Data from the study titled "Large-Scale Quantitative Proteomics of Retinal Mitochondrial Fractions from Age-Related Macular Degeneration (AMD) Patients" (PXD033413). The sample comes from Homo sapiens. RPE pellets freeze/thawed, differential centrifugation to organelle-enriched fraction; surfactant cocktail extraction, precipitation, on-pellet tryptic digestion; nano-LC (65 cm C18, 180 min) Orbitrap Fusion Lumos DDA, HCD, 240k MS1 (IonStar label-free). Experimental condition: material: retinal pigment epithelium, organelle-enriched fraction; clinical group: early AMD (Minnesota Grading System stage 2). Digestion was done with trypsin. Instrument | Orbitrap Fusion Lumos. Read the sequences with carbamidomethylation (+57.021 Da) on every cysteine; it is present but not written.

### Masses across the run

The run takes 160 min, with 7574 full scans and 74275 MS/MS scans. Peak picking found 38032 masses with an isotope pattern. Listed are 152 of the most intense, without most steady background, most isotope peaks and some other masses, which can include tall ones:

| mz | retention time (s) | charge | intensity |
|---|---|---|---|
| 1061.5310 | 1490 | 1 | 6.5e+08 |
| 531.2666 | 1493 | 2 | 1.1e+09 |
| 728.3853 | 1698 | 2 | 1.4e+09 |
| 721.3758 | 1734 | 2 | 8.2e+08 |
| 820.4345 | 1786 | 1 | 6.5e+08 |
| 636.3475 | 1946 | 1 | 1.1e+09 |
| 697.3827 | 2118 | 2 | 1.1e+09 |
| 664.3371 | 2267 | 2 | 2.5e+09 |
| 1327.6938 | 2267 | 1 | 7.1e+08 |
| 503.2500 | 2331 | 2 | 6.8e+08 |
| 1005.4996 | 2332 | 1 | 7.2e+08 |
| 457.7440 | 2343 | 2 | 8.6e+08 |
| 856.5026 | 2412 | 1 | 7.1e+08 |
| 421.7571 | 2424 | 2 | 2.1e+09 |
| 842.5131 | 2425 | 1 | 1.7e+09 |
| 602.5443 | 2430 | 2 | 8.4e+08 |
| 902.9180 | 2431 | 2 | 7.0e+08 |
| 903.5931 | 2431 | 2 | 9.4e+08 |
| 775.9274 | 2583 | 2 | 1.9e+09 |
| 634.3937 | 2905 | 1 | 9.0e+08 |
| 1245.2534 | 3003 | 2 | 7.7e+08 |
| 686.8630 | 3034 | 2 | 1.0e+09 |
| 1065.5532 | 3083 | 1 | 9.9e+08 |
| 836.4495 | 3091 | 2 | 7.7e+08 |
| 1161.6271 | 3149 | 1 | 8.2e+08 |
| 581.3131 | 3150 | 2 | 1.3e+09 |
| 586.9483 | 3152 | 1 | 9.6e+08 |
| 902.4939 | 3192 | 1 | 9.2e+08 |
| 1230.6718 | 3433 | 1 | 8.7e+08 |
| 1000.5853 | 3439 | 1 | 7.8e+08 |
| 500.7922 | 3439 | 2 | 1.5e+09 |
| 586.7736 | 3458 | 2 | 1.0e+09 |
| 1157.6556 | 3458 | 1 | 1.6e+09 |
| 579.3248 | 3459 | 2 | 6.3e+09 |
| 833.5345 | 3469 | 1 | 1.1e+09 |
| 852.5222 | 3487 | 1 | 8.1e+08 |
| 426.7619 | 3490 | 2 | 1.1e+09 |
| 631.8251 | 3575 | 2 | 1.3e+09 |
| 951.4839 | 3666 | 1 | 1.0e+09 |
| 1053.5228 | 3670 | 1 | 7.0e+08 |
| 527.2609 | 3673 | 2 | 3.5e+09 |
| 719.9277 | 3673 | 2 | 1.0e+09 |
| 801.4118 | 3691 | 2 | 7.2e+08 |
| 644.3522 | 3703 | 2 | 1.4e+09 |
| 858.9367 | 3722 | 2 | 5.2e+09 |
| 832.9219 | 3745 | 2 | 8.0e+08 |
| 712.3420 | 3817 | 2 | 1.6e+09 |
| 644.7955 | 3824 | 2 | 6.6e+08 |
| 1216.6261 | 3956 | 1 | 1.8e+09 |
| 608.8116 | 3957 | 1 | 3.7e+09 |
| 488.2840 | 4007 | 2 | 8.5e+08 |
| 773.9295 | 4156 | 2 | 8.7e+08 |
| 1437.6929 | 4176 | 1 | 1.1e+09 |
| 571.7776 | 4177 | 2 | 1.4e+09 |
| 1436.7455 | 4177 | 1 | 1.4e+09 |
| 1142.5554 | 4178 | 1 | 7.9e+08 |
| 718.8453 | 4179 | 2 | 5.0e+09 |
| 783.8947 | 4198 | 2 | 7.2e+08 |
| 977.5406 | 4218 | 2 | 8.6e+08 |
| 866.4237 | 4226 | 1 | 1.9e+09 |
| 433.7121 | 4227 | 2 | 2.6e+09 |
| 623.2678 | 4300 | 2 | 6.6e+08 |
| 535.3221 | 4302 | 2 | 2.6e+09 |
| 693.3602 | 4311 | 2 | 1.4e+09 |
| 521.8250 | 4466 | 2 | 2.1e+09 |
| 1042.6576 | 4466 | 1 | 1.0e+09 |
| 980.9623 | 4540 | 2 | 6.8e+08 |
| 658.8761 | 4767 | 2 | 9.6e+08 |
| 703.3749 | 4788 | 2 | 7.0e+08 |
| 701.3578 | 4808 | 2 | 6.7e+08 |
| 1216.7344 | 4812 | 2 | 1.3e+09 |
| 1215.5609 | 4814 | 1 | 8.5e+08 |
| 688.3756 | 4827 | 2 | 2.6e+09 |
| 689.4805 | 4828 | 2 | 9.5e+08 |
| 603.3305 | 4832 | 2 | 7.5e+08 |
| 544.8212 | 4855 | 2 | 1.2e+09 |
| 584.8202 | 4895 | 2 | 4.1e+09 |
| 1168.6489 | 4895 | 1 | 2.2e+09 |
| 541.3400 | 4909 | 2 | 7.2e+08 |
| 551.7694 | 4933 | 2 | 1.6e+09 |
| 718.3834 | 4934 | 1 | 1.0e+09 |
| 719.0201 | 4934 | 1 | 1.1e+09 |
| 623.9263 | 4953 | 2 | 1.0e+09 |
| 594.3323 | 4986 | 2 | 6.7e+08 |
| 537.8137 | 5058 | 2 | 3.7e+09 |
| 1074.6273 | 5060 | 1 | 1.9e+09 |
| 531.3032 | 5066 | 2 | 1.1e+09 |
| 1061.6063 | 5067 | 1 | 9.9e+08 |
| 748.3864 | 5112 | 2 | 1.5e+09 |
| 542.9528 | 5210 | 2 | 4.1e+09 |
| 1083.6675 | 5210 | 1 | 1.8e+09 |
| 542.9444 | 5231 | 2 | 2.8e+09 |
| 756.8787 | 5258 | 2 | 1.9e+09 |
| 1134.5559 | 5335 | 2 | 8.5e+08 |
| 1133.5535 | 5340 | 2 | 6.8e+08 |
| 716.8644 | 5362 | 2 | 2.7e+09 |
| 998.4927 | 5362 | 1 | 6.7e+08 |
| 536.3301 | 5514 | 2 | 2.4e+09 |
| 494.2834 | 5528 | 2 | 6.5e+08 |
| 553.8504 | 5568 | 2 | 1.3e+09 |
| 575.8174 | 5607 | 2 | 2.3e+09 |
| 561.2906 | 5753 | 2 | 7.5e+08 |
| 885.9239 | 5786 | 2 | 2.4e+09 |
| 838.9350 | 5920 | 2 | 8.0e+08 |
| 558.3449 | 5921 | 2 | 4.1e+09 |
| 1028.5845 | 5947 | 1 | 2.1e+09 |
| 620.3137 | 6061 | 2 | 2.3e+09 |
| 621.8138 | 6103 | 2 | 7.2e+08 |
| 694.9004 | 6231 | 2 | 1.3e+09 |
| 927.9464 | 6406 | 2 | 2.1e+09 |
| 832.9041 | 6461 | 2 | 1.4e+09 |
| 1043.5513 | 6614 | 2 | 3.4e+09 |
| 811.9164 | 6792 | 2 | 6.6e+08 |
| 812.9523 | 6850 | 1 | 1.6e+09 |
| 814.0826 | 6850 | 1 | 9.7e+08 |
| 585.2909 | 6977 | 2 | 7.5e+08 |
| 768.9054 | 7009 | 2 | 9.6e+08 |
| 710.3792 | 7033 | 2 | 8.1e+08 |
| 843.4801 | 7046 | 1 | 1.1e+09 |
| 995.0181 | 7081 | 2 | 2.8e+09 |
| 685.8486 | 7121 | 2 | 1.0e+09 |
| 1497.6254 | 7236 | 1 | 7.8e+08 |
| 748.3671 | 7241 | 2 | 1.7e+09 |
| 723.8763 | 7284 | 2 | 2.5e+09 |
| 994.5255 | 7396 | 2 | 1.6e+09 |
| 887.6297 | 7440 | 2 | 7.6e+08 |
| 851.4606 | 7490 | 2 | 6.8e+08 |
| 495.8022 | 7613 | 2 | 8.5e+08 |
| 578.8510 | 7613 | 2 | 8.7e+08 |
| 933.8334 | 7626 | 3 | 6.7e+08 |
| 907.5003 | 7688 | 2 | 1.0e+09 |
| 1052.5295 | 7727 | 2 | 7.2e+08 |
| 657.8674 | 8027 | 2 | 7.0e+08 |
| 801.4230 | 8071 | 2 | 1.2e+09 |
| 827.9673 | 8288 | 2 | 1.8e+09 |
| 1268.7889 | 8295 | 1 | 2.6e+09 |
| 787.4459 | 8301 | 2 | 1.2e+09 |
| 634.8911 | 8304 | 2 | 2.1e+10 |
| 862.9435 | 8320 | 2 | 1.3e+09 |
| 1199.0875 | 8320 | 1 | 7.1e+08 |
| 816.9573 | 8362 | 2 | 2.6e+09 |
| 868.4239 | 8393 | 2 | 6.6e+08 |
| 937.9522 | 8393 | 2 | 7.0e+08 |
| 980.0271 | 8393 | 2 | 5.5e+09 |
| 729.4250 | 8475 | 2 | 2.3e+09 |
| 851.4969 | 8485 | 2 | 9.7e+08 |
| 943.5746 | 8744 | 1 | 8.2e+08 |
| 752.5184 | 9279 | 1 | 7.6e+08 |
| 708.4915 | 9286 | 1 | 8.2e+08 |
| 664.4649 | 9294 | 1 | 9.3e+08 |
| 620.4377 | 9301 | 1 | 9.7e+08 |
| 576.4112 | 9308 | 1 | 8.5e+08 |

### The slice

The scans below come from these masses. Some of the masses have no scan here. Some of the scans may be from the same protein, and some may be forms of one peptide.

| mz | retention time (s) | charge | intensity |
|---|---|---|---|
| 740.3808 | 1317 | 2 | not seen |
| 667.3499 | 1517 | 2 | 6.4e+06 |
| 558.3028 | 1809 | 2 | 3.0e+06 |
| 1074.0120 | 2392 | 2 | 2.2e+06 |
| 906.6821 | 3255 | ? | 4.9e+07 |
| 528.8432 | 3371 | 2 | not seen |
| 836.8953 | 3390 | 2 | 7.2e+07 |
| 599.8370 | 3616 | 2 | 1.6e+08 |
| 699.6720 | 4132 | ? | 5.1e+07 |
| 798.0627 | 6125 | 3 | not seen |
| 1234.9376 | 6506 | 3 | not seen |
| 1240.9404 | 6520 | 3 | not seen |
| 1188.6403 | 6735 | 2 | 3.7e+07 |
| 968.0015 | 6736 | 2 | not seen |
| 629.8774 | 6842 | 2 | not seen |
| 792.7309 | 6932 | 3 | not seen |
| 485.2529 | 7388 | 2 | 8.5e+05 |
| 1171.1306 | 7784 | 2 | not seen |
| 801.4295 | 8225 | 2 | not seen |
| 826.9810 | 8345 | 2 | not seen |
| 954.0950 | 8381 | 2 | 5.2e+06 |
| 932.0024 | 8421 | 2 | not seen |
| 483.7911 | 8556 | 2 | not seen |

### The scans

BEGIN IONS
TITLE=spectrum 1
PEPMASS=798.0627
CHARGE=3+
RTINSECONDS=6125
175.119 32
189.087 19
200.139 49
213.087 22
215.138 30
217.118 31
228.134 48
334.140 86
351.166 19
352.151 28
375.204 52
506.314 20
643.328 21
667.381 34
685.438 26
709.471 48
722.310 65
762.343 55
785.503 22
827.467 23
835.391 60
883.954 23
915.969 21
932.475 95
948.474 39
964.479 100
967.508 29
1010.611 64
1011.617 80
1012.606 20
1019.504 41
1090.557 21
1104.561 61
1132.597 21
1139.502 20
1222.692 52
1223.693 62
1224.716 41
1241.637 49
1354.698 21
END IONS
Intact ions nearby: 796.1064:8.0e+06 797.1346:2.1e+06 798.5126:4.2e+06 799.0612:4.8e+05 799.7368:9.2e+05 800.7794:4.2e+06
Labelled peaks: y(1) = 175.119, y(8) = 967.508, y(9) = 1104.561, y(11) = 1354.698, y(16)²⁺ = 964.479, b(2) = 189.087, b(3) = 352.151, y(16)-CH4SO²⁺ = 932.475, b(3)-H2O = 334.140
Assignment: TSYLPSEIM(ox)LHHCFASLLTR
Chance of being right: 0.90
Protein: Inward rectifier potassium channel 13 (KCNJ13, O60928)

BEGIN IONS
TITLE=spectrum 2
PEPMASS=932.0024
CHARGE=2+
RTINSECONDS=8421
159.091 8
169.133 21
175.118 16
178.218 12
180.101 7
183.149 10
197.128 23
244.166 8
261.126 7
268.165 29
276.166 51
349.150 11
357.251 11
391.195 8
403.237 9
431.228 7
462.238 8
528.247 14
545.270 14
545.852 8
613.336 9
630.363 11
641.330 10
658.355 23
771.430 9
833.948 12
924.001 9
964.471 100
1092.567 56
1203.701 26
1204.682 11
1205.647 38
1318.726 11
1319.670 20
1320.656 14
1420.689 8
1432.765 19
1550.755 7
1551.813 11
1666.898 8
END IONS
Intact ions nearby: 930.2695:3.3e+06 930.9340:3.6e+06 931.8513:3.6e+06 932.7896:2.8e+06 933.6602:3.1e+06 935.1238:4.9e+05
Labelled peaks: y(1) = 175.118, y(2) = 276.166, y(3) = 391.195, y(8) = 964.471, y(9) = 1092.567, y(10) = 1205.647, y(11) = 1318.726, y(12) = 1432.765, y(14)²⁺ = 833.948, b(2) = 197.128, b(3) = 268.165, b(4) = 431.228, b(5) = 545.270, b(6) = 658.355, b(7) = 771.430, b(5)-NH3 = 528.247, b(6)-NH3 = 641.330, a(2) = 169.133, a(6) = 630.363, internal AYN = 349.150
Assignment: PVAYNLIKPFLSEDTR
Chance of being right: 0.99
Protein: SEC14-like protein 2 (SEC14L2, O76054)

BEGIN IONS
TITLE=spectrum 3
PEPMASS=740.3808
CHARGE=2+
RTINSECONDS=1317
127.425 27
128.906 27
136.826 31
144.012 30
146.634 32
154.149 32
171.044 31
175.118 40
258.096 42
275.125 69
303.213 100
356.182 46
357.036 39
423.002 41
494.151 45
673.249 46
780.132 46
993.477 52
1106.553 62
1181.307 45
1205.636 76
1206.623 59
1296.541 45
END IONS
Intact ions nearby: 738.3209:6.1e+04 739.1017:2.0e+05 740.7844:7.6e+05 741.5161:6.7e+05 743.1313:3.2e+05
Labelled peaks: y(1) = 175.118, y(2) = 303.213, y(8) = 993.477, y(10) = 1205.636, b(2) = 275.125, b(3)-H2O = 356.182
Assignment: HHVLHDQNVD(-h2o)KR
Chance of being right: 0.20
Other candidates: HHVLHD(-h2o)QNVDKR 0.20; other 0.60
Protein: 2-oxoglutarate dehydrogenase complex component E1 (OGDH, Q02218), if the peptide is right

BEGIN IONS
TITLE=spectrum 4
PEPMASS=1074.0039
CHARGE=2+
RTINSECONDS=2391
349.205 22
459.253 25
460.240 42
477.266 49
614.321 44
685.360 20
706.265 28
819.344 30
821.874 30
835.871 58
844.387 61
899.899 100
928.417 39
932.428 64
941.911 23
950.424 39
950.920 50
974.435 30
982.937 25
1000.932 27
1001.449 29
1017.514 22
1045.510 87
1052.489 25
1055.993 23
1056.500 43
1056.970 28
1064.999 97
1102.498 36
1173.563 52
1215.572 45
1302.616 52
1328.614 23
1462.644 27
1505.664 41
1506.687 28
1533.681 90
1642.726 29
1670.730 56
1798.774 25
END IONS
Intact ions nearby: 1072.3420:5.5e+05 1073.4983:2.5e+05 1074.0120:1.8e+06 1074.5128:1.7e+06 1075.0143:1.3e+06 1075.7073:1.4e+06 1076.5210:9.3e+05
Labelled peaks: y(3) = 349.205, y(4) = 477.266, y(5) = 614.321, y(6) = 685.360, y(8) = 974.435, y(9) = 1102.498, y(10) = 1215.572, b(5) = 706.265, b(6) = 819.344, b(7) = 932.428, b(8) = 1045.510, b(9) = 1173.563, b(10) = 1302.616, b(11) = 1462.644, b(12) = 1533.681, b(13) = 1670.730, b(13)²⁺ = 835.871, b(14) = 1798.774, b(14)²⁺ = 899.899, b(15)²⁺ = 950.424, b(16)²⁺ = 1000.932, y(4)-H2O = 459.253, y(4)-NH3 = 460.240, b(15)-NH3²⁺ = 941.911, a(8) = 1017.514, p-H2O²⁺ = 1064.999, b(15)²⁺ 13C = 950.920
Assignment: MRECELLLQECAHQTTK
Chance of being right: 0.99
Protein: SEC14-like protein 2 (SEC14L2, O76054)

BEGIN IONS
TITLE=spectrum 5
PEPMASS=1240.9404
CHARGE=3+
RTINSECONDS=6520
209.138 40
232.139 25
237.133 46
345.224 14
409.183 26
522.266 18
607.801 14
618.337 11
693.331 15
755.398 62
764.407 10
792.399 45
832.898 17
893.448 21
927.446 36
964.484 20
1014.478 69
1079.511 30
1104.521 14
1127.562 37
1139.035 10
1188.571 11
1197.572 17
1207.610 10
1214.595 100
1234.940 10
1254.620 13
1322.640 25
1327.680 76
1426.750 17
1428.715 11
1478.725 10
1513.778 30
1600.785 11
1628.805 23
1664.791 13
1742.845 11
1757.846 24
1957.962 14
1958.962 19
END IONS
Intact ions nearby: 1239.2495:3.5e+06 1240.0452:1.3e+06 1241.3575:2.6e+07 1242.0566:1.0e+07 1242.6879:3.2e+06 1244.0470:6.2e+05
Labelled peaks: y(2) = 232.139, y(3) = 345.224, y(5) = 618.337, y(6) = 755.398, y(8) = 927.446, y(9) = 1014.478, y(10) = 1127.562, y(11) = 1214.595, y(11)²⁺ = 607.801, y(12) = 1327.680, y(13) = 1426.750, y(14) = 1513.778, y(15) = 1628.805, y(16) = 1757.846, y(18) = 1957.962, y(34)²⁺ = 1742.845, b(2) = 237.133, b(4) = 409.183, b(5) = 522.266, b(7) = 693.331, b(8) = 792.399, b(9) = 893.448, b(10) = 964.484, b(11) = 1079.511, b(12) = 1207.610, b(13) = 1322.640, b(15) = 1478.725, b(17) = 1664.791, b(17)²⁺ = 832.898, b(22)²⁺ = 1104.521, b(24)²⁺ = 1197.572, b(23)-H2O²⁺ = 1139.035, b(24)-H2O²⁺ = 1188.571, a(2) = 209.138, a(8) = 764.407, p-H2O³⁺ = 1234.940, y(18) 13C = 1958.962
Assignment: HVGDLGNVTADKDGVADVSIEDSVISLSGDHCIIGR
Chance of being right: 0.99
Protein: Superoxide dismutase [Cu-Zn] (SOD1, P00441)

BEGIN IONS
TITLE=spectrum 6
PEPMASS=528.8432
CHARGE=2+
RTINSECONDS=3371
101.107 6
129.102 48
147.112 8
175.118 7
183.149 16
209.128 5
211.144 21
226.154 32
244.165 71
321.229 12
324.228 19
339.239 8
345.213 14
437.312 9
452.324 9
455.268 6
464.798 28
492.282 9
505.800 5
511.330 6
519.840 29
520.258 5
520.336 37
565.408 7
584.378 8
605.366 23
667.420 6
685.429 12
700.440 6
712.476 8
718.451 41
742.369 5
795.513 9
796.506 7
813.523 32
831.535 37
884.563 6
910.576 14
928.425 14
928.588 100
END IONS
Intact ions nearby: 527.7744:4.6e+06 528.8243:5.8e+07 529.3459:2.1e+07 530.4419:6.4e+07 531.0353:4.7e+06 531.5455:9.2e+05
Labelled peaks: y(1) = 147.112, y(2) = 244.165, y(3) = 345.213, y(4) = 492.282, y(5) = 605.366, y(6) = 718.451, y(7) = 831.535, y(8) = 928.588, y(8)²⁺ = 464.798, b(2) = 226.154, b(3) = 339.239, b(4) = 452.324, b(5) = 565.408, b(6) = 712.476, b(7) = 813.523, b(8) = 910.576, y(1)-H2O = 129.102, y(6)-H2O = 700.440, b(2)-NH3 = 209.128, b(3)-H2O = 321.229, b(7)-H2O = 795.513, a(1) = 101.107, p-H2O²⁺ = 519.840, p-NH3²⁺ = 520.336, internal PL-CO = 183.149, internal PL = 211.144, internal PLI = 324.228, internal PLII = 437.312, internal PLIIF = 584.378, internal PLIIFT = 685.429
Assignment: KPLIIFTPK
Chance of being right: 0.99
Protein: 2-oxoglutarate dehydrogenase complex component E1 (OGDH, Q02218) (or a close relative)

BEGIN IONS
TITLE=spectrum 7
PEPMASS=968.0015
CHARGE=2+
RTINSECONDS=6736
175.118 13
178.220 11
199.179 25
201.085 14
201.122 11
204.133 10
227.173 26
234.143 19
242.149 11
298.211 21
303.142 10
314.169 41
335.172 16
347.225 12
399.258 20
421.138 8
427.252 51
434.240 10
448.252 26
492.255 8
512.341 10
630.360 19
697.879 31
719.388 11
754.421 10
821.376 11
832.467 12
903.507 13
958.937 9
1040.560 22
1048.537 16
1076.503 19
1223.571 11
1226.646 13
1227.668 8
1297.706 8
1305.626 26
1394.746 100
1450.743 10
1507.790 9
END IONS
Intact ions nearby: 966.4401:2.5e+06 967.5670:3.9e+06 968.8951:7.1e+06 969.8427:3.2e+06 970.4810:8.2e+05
Labelled peaks: y(2) = 204.133, y(3) = 335.172, y(4) = 434.240, y(6) = 630.360, b(2) = 201.122, b(10) = 1048.537, b(13) = 1305.626
Assignment: SLVANPSHLEAADPVVMGK
Chance of being right: 0.90
Protein: 2-oxoglutarate dehydrogenase complex component E1 (OGDH, Q02218)

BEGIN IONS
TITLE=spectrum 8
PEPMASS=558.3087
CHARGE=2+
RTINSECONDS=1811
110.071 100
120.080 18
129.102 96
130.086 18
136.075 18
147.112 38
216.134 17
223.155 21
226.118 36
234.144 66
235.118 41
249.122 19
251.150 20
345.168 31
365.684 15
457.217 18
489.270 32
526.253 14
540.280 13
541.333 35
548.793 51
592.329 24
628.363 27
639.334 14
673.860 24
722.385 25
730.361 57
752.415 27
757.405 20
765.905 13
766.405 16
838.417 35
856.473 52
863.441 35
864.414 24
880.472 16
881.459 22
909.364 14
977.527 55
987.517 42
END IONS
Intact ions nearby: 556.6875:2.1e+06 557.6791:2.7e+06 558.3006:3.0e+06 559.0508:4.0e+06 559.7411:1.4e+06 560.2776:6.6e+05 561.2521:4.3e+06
Labelled peaks: y(1) = 147.112, y(5) = 541.333, y(6) = 628.363, y(7) = 757.405, y(8) = 856.473, y(9) = 987.517, y(1)-H2O = 129.102, y(1)-NH3 = 130.086
Assignment: KMVESPPSLK
Chance of being right: 0.98
Protein: GDP-Man:Man(3)GlcNAc(2)-PP-Dol alpha-1,2-mannosyltransferase (ALG11, Q2TAA5)

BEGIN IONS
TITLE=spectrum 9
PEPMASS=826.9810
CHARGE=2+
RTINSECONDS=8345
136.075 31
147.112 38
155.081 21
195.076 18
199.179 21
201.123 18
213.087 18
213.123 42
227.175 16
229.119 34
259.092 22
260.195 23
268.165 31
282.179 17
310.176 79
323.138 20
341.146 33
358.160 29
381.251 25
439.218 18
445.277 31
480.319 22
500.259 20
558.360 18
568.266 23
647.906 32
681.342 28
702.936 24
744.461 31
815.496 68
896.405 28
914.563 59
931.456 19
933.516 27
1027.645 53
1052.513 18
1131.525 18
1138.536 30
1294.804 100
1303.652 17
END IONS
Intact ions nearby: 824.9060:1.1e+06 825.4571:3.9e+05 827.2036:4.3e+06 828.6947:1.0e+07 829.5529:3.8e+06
Labelled peaks: y(1) = 147.112, y(4) = 445.277, y(5) = 558.360, y(7) = 744.461, y(8) = 815.496, y(9) = 914.563, y(10) = 1027.645, y(13) = 1294.804, y(13)²⁺ = 647.906, y(14)-H2O²⁺ = 702.936, b(2)-H2O = 213.087, b(3)-H2O = 341.146, internal PG = 155.081, internal LL-CO = 199.179, internal LL = 227.175, internal PGL = 268.165, internal PGLL = 381.251, internal PGLLV = 480.319
Assignment: ETQPGLLVASVLGLQK
Chance of being right: 0.98
Protein: BLOC-2 complex member HPS3 (HPS3, Q969F9)

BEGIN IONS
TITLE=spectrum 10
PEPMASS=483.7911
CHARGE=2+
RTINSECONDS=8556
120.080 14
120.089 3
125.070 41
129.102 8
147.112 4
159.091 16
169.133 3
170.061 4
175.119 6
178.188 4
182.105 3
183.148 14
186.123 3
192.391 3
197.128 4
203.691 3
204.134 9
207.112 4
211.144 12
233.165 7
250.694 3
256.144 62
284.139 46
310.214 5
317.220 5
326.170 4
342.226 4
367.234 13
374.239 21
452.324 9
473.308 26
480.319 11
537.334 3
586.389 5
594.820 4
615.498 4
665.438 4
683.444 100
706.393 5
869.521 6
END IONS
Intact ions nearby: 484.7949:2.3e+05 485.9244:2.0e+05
Labelled peaks: y(1) = 147.112, y(2) = 204.134, y(3) = 317.220, y(4) = 374.239, y(5) = 473.308, y(6) = 586.389, y(7) = 683.444, y(7)²⁺ = 342.226, y(8) = 869.521, b(2) = 284.139, y(1)-H2O = 129.102, y(2)-H2O = 186.123, a(2) = 256.144, internal PI-CO = 183.148, internal PI = 211.144, internal PIV = 310.214, internal PIVG = 367.234, internal PIVGL = 480.319, imm(W) = 159.091
Assignment: PWPIVGLGK
Chance of being right: 0.99
Protein: Transmembrane protein 245 (TMEM245, Q9H330)

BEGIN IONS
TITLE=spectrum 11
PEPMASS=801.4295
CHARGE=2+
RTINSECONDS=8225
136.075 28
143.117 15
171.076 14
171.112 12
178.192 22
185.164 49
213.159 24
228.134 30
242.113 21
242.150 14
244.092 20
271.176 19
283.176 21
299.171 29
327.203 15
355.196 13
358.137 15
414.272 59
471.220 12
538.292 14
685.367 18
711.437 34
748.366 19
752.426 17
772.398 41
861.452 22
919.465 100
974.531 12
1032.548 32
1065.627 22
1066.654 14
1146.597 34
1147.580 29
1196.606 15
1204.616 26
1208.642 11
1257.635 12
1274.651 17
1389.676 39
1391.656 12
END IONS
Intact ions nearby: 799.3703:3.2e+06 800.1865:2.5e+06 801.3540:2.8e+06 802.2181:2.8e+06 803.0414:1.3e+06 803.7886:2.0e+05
Labelled peaks: y(7) = 748.366, y(8) = 861.452, y(9) = 974.531, y(11) = 1204.616, b(2) = 171.112, b(3) = 228.134, b(4) = 299.171, a(2) = 143.117, a(4) = 271.176
Assignment: VAGAVTELIQAAEAMK
Chance of being right: 0.90
Protein: Talin-2 (TLN2, Q9Y4G6)
Likely also present: LVDQNIFSFYLSR (2+), giving b(2) = 213.159, y(5) = 685.367, y(6) = 772.398, y(7) = 919.465, y(8) = 1032.548, y(9) = 1146.597, y(10) = 1274.651, y(11) = 1389.676

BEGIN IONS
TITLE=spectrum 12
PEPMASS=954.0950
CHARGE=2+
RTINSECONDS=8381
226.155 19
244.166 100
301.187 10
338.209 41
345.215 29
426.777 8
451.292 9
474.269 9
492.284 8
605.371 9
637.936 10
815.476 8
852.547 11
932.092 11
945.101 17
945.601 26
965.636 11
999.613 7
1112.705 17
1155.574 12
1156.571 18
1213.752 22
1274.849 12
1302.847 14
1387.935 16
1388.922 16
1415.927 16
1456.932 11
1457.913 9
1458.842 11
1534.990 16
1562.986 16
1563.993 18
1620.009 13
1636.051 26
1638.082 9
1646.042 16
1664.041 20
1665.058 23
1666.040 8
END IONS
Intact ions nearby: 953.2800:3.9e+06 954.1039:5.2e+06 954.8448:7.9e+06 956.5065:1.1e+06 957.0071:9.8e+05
Against scan 6, the neutral mass is about 850.50 Da heavier. The peaks in common include that scan's y(2), y(3), y(4) and y(5). Shifted by that mass: scan 6's b(4) to 1302.847 (b(11) here), b(5) to 1415.927 (b(12) here), b(6) to 1562.986 (b(13) here), b(7) to 1664.041 (b(14) here).
Labelled peaks: y(2) = 244.166, y(3) = 345.215, y(4) = 492.284, y(5) = 605.371, y(12) = 1456.932, b(3) = 338.209, b(4) = 451.292, b(11) = 1302.847, b(12) = 1415.927, b(13) = 1562.986, b(14) = 1664.041, y(2)-H2O = 226.155, y(4)-H2O = 474.269, y(14)-H2O = 1665.058, y(14)-NH3 = 1666.040, b(14)-H2O = 1646.042, a(11) = 1274.849, a(12) = 1387.935, a(13) = 1534.990, a(14) = 1636.051, p-H2O²⁺ = 945.101, p-NH3²⁺ = 945.601, b(13) 13C = 1563.993
Assignment: (pyro)-QILLPFRKPLIIFTPK
Chance of being right: 0.90
Protein: 2-oxoglutarate dehydrogenase complex component E1 (OGDH, Q02218) (or a close relative)

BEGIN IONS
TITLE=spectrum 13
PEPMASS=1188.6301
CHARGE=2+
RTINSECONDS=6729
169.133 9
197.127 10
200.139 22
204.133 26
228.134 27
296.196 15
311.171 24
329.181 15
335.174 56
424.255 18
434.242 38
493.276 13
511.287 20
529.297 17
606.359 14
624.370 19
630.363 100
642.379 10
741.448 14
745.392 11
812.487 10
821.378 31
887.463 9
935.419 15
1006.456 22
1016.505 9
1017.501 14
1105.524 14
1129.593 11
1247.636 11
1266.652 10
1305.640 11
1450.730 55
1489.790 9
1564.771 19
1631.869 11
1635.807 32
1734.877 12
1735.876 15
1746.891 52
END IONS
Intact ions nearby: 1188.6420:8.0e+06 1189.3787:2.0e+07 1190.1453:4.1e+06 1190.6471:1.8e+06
Relative to scan 7, this peptide measures about 441.26 Da heavier. Shared peaks include that scan's y(2), y(3), y(4) and y(6). Moved by the same mass: scan 7's b(2) to 642.379 (b(6) here), b(10) to 1489.790 (b(14) here), b(13) to 1746.891 (b(17) here).
Labelled peaks: y(2) = 204.133, y(3) = 335.174, y(4) = 434.242, y(6) = 630.363, y(7) = 745.392, y(9) = 887.463, y(10) = 1016.505, y(11) = 1129.593, y(12) = 1266.652, y(14) = 1450.730, y(15) = 1564.771, y(16) = 1635.807, y(17) = 1734.877, b(2) = 228.134, b(3) = 329.181, b(5) = 529.297, b(6) = 642.379, b(7) = 741.448, b(8) = 812.487, b(14) = 1489.790, b(16) = 1631.869, b(17) = 1746.891, b(3)-H2O = 311.171, b(4)-H2O = 424.255, b(5)-H2O = 511.287, b(6)-H2O = 624.370, a(2) = 200.139, internal PV-CO = 169.133, internal PV = 197.127, internal PVV = 296.196, y(17) 13C = 1735.876
Assignment: NITLSLVANPSHLEAADPVVMGK
Chance of being right: 0.99
Protein: 2-oxoglutarate dehydrogenase complex component E1 (OGDH, Q02218)

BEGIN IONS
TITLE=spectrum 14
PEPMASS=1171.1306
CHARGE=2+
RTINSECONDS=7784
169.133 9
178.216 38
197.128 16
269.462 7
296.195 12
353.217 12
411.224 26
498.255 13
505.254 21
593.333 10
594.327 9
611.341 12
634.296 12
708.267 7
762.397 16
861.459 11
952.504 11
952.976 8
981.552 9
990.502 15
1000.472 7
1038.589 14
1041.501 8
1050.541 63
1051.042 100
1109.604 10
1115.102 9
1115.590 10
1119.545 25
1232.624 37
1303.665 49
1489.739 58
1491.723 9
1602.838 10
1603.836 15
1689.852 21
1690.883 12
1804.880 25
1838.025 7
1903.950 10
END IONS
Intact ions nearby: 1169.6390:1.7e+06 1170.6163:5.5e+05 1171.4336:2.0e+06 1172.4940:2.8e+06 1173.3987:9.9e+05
Labelled peaks: y(4) = 505.254, y(5) = 634.296, y(6) = 762.397, y(7) = 861.459, y(8) = 990.502, y(9) = 1119.545, y(10) = 1232.624, y(11) = 1303.665, y(12) = 1489.739, y(13) = 1602.838, y(14) = 1689.852, y(15) = 1804.880, y(16) = 1903.950, y(18)²⁺ = 1050.541, b(9) = 1038.589, internal PV-CO = 169.133, internal PV = 197.128, internal PVV = 296.195, internal PVVD = 411.224, internal PVVDS = 498.255, internal PVVDSL = 611.341, y(18)²⁺ 13C = 1051.042, y(13) 13C = 1603.836
Assignment: IKPVVDSLWALEEVKEAMQR
Chance of being right: 0.99
Protein: Synaptic vesicle membrane protein VAT-1 homolog-like (VAT1L, Q9HCJ6)

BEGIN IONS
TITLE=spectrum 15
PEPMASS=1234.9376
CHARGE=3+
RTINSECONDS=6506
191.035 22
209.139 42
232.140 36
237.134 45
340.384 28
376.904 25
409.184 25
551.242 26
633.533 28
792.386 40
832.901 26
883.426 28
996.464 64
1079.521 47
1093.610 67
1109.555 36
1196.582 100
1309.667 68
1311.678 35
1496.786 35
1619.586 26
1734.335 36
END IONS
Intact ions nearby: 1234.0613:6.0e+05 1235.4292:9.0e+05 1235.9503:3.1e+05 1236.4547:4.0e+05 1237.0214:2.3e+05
Labelled peaks: y(2) = 232.140, y(9) = 996.464, y(10) = 1109.555, y(11) = 1196.582, y(12) = 1309.667, b(2) = 237.134, b(4) = 409.184, b(8) = 792.386, b(11) = 1079.521, b(17)²⁺ = 832.901, a(2) = 209.139
Assignment: HVGDLGNVTADKDGVADVSIEDSVISLSGD(-h2o)HCIIGR
Chance of being right: 0.30
Other candidates: HVGDLGNVTADKDGVADVSIEDSVISLS(-h2o)GDHCIIGR 0.10; other 0.60
Protein: Superoxide dismutase [Cu-Zn] (SOD1, P00441), if the peptide is right

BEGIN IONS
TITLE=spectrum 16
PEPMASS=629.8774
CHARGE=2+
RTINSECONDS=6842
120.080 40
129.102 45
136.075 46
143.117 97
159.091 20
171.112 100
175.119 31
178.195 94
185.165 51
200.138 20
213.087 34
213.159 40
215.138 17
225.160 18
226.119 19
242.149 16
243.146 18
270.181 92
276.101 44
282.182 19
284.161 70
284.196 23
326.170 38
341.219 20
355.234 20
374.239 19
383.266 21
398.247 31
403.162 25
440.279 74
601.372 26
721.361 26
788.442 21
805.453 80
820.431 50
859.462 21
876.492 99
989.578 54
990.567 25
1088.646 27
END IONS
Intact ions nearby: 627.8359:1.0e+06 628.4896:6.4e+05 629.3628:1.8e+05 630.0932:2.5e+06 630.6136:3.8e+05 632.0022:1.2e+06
Labelled peaks: y(3) = 374.239, y(6) = 601.372, y(8) = 805.453, y(9) = 876.492, y(10) = 989.578, y(11) = 1088.646, b(2) = 171.112, b(3) = 270.181, b(4) = 383.266, y(9)-NH3 = 859.462, a(2) = 143.117, internal VL-CO = 185.165, internal VL = 213.159, internal LAG = 242.149, internal NK = 243.146, internal VLA = 284.196, internal VLAG = 341.219, imm(F) = 120.080
Assignment: AVVLAGFGGLNKL
Chance of being right: 0.99
Protein: Synaptic vesicle membrane protein VAT-1 homolog-like (VAT1L, Q9HCJ6)

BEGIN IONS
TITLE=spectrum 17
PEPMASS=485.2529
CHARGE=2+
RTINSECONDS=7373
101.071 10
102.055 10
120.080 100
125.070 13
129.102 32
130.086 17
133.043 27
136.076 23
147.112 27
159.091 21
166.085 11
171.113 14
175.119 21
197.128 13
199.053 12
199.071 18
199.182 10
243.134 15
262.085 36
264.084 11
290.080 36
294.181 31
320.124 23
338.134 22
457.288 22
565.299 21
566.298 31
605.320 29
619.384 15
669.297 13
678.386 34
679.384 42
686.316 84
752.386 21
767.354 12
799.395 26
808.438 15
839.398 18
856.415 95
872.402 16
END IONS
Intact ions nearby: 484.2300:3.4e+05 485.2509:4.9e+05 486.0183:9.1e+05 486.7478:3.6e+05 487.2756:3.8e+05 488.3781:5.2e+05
Labelled peaks: none
Assignment: no confident match

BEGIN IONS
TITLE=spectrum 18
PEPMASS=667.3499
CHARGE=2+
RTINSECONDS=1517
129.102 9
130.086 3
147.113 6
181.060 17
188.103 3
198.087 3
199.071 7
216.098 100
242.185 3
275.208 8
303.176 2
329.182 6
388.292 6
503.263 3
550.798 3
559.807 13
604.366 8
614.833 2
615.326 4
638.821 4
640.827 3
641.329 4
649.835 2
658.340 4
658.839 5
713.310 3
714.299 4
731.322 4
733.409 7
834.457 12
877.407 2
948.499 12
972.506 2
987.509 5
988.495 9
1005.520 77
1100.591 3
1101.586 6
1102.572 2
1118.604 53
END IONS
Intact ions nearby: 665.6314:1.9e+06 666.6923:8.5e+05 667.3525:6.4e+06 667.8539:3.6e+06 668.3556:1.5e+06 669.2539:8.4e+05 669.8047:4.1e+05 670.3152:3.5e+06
Labelled peaks: y(1) = 147.113, y(2) = 275.208, y(3) = 388.292, y(5) = 604.366, y(6) = 733.409, y(7) = 834.457, y(8) = 948.499, y(9) = 1005.520, y(9)²⁺ = 503.263, y(10) = 1118.604, y(10)²⁺ = 559.807, b(2) = 216.098, b(3) = 329.182, y(1)-H2O = 129.102, y(1)-NH3 = 130.086, y(9)-H2O = 987.509, y(9)-NH3 = 988.495, y(10)-H2O = 1100.591, y(10)-NH3 = 1101.586, y(10)-H2O²⁺ = 550.798, y(11)-H2O²⁺ = 614.833, y(11)-NH3²⁺ = 615.326, b(2)-H2O = 198.087, b(2)-NH3 = 199.071, b(7)-NH3 = 713.310, a(2) = 188.103, p-H2O²⁺ = 658.340, p-NH3²⁺ = 658.839, internal LK = 242.185
Assignment: SQIGNTESELKK
Chance of being right: 0.99
Protein: Ganglioside-induced differentiation-associated protein 1 (GDAP1, Q8TB36)

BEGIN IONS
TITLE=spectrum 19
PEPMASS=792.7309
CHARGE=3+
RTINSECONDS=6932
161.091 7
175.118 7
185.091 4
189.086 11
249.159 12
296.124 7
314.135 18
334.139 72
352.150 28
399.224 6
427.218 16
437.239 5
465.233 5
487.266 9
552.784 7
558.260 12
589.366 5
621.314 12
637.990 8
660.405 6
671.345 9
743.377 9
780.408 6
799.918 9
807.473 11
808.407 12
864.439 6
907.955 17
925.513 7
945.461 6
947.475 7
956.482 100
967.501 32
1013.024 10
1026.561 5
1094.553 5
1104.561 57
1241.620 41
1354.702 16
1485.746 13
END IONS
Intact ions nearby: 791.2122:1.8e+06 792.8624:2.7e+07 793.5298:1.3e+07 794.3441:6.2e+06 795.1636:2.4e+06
Relative to scan 1, this peptide measures about 16.00 Da lighter. The peaks in common include scan 1's b(2), b(3), y(1), y(8), y(9) and y(11). Moved by the same mass, divided by the ion's charge: scan 1's y(16)²⁺ to 956.482.
Labelled peaks: y(1) = 175.118, y(5) = 589.366, y(6) = 660.405, y(7) = 807.473, y(8) = 967.501, y(9) = 1104.561, y(9)²⁺ = 552.784, y(10) = 1241.620, y(10)²⁺ = 621.314, y(11) = 1354.702, y(12) = 1485.746, y(12)²⁺ = 743.377, y(13)²⁺ = 799.918, y(14)²⁺ = 864.439, y(15)²⁺ = 907.955, y(16)²⁺ = 956.482, y(17)²⁺ = 1013.024, y(18)²⁺ = 1094.553, b(2) = 189.086, b(3) = 352.150, b(4) = 465.233, y(16)-H2O²⁺ = 947.475, b(3)-H2O = 334.139, a(2) = 161.091, a(4) = 437.239, internal PS = 185.091, internal PSE-H2O = 296.124, internal PSE = 314.135, internal LPSE = 427.218, internal PSEIM = 558.260, internal PSEIML = 671.345
Assignment: TSYLPSEIMLHHCFASLLTR
Chance of being right: 0.99
Protein: Inward rectifier potassium channel 13 (KCNJ13, O60928)

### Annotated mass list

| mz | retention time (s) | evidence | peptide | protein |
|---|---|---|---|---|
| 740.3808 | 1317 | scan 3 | HHVLHDQNVD(-h2o)KR (only a guess) | OGDH, if the peptide is right |
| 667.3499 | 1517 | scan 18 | SQIGNTESELKK | GDAP1 |
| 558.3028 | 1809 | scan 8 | KMVESPPSLK | ALG11 |
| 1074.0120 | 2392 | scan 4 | MRECELLLQECAHQTTK | SEC14L2 |
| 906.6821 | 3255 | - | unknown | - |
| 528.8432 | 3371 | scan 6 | KPLIIFTPK | OGDH (or a close relative) |
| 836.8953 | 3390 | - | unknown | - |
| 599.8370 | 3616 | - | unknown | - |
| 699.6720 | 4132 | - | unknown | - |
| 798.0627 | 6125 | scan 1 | TSYLPSEIM(ox)LHHCFASLLTR | KCNJ13 |
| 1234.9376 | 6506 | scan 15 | HVGDLGNVTADKDGVADVSIEDSVISLSGD(-h2o)HCIIGR (only a guess) | SOD1, if the peptide is right |
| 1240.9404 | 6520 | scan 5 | HVGDLGNVTADKDGVADVSIEDSVISLSGDHCIIGR | SOD1 |
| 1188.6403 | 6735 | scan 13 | NITLSLVANPSHLEAADPVVMGK | OGDH |
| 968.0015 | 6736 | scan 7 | SLVANPSHLEAADPVVMGK | OGDH |
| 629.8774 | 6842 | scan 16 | AVVLAGFGGLNKL | VAT1L |
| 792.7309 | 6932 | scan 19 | TSYLPSEIMLHHCFASLLTR | KCNJ13 |
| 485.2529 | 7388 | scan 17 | unknown | - |
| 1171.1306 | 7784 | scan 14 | IKPVVDSLWALEEVKEAMQR | VAT1L |
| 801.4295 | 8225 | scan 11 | VAGAVTELIQAAEAMK | TLN2 |
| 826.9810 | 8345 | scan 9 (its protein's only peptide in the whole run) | ETQPGLLVASVLGLQK | HPS3 (rests on one peptide) |
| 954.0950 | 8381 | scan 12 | (pyro)-QILLPFRKPLIIFTPK | OGDH (or a close relative) |
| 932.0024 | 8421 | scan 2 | PVAYNLIKPFLSEDTR | SEC14L2 |
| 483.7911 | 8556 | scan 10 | PWPIVGLGK | TMEM245 |

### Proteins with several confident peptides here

- Scans 2 and 4: 2 peptides of SEC14-like protein 2 (SEC14L2, O76054). These scans cover residues 125-141 and 199-214 of its 403 residues.
- Scans 6, 7, 12 and 13: 4 peptides of 2-oxoglutarate dehydrogenase complex component E1 (OGDH, Q02218). These scans cover residues 365-387 and 845-860 of its 1023 residues. 2 of the peptides could also come from a close relative. Scan 3 may belong here too.
- Scans 14 and 16: 2 peptides of Synaptic vesicle membrane protein VAT-1 homolog-like (VAT1L, Q9HCJ6). These scans cover residues 44-56 and 347-366 of its 419 residues.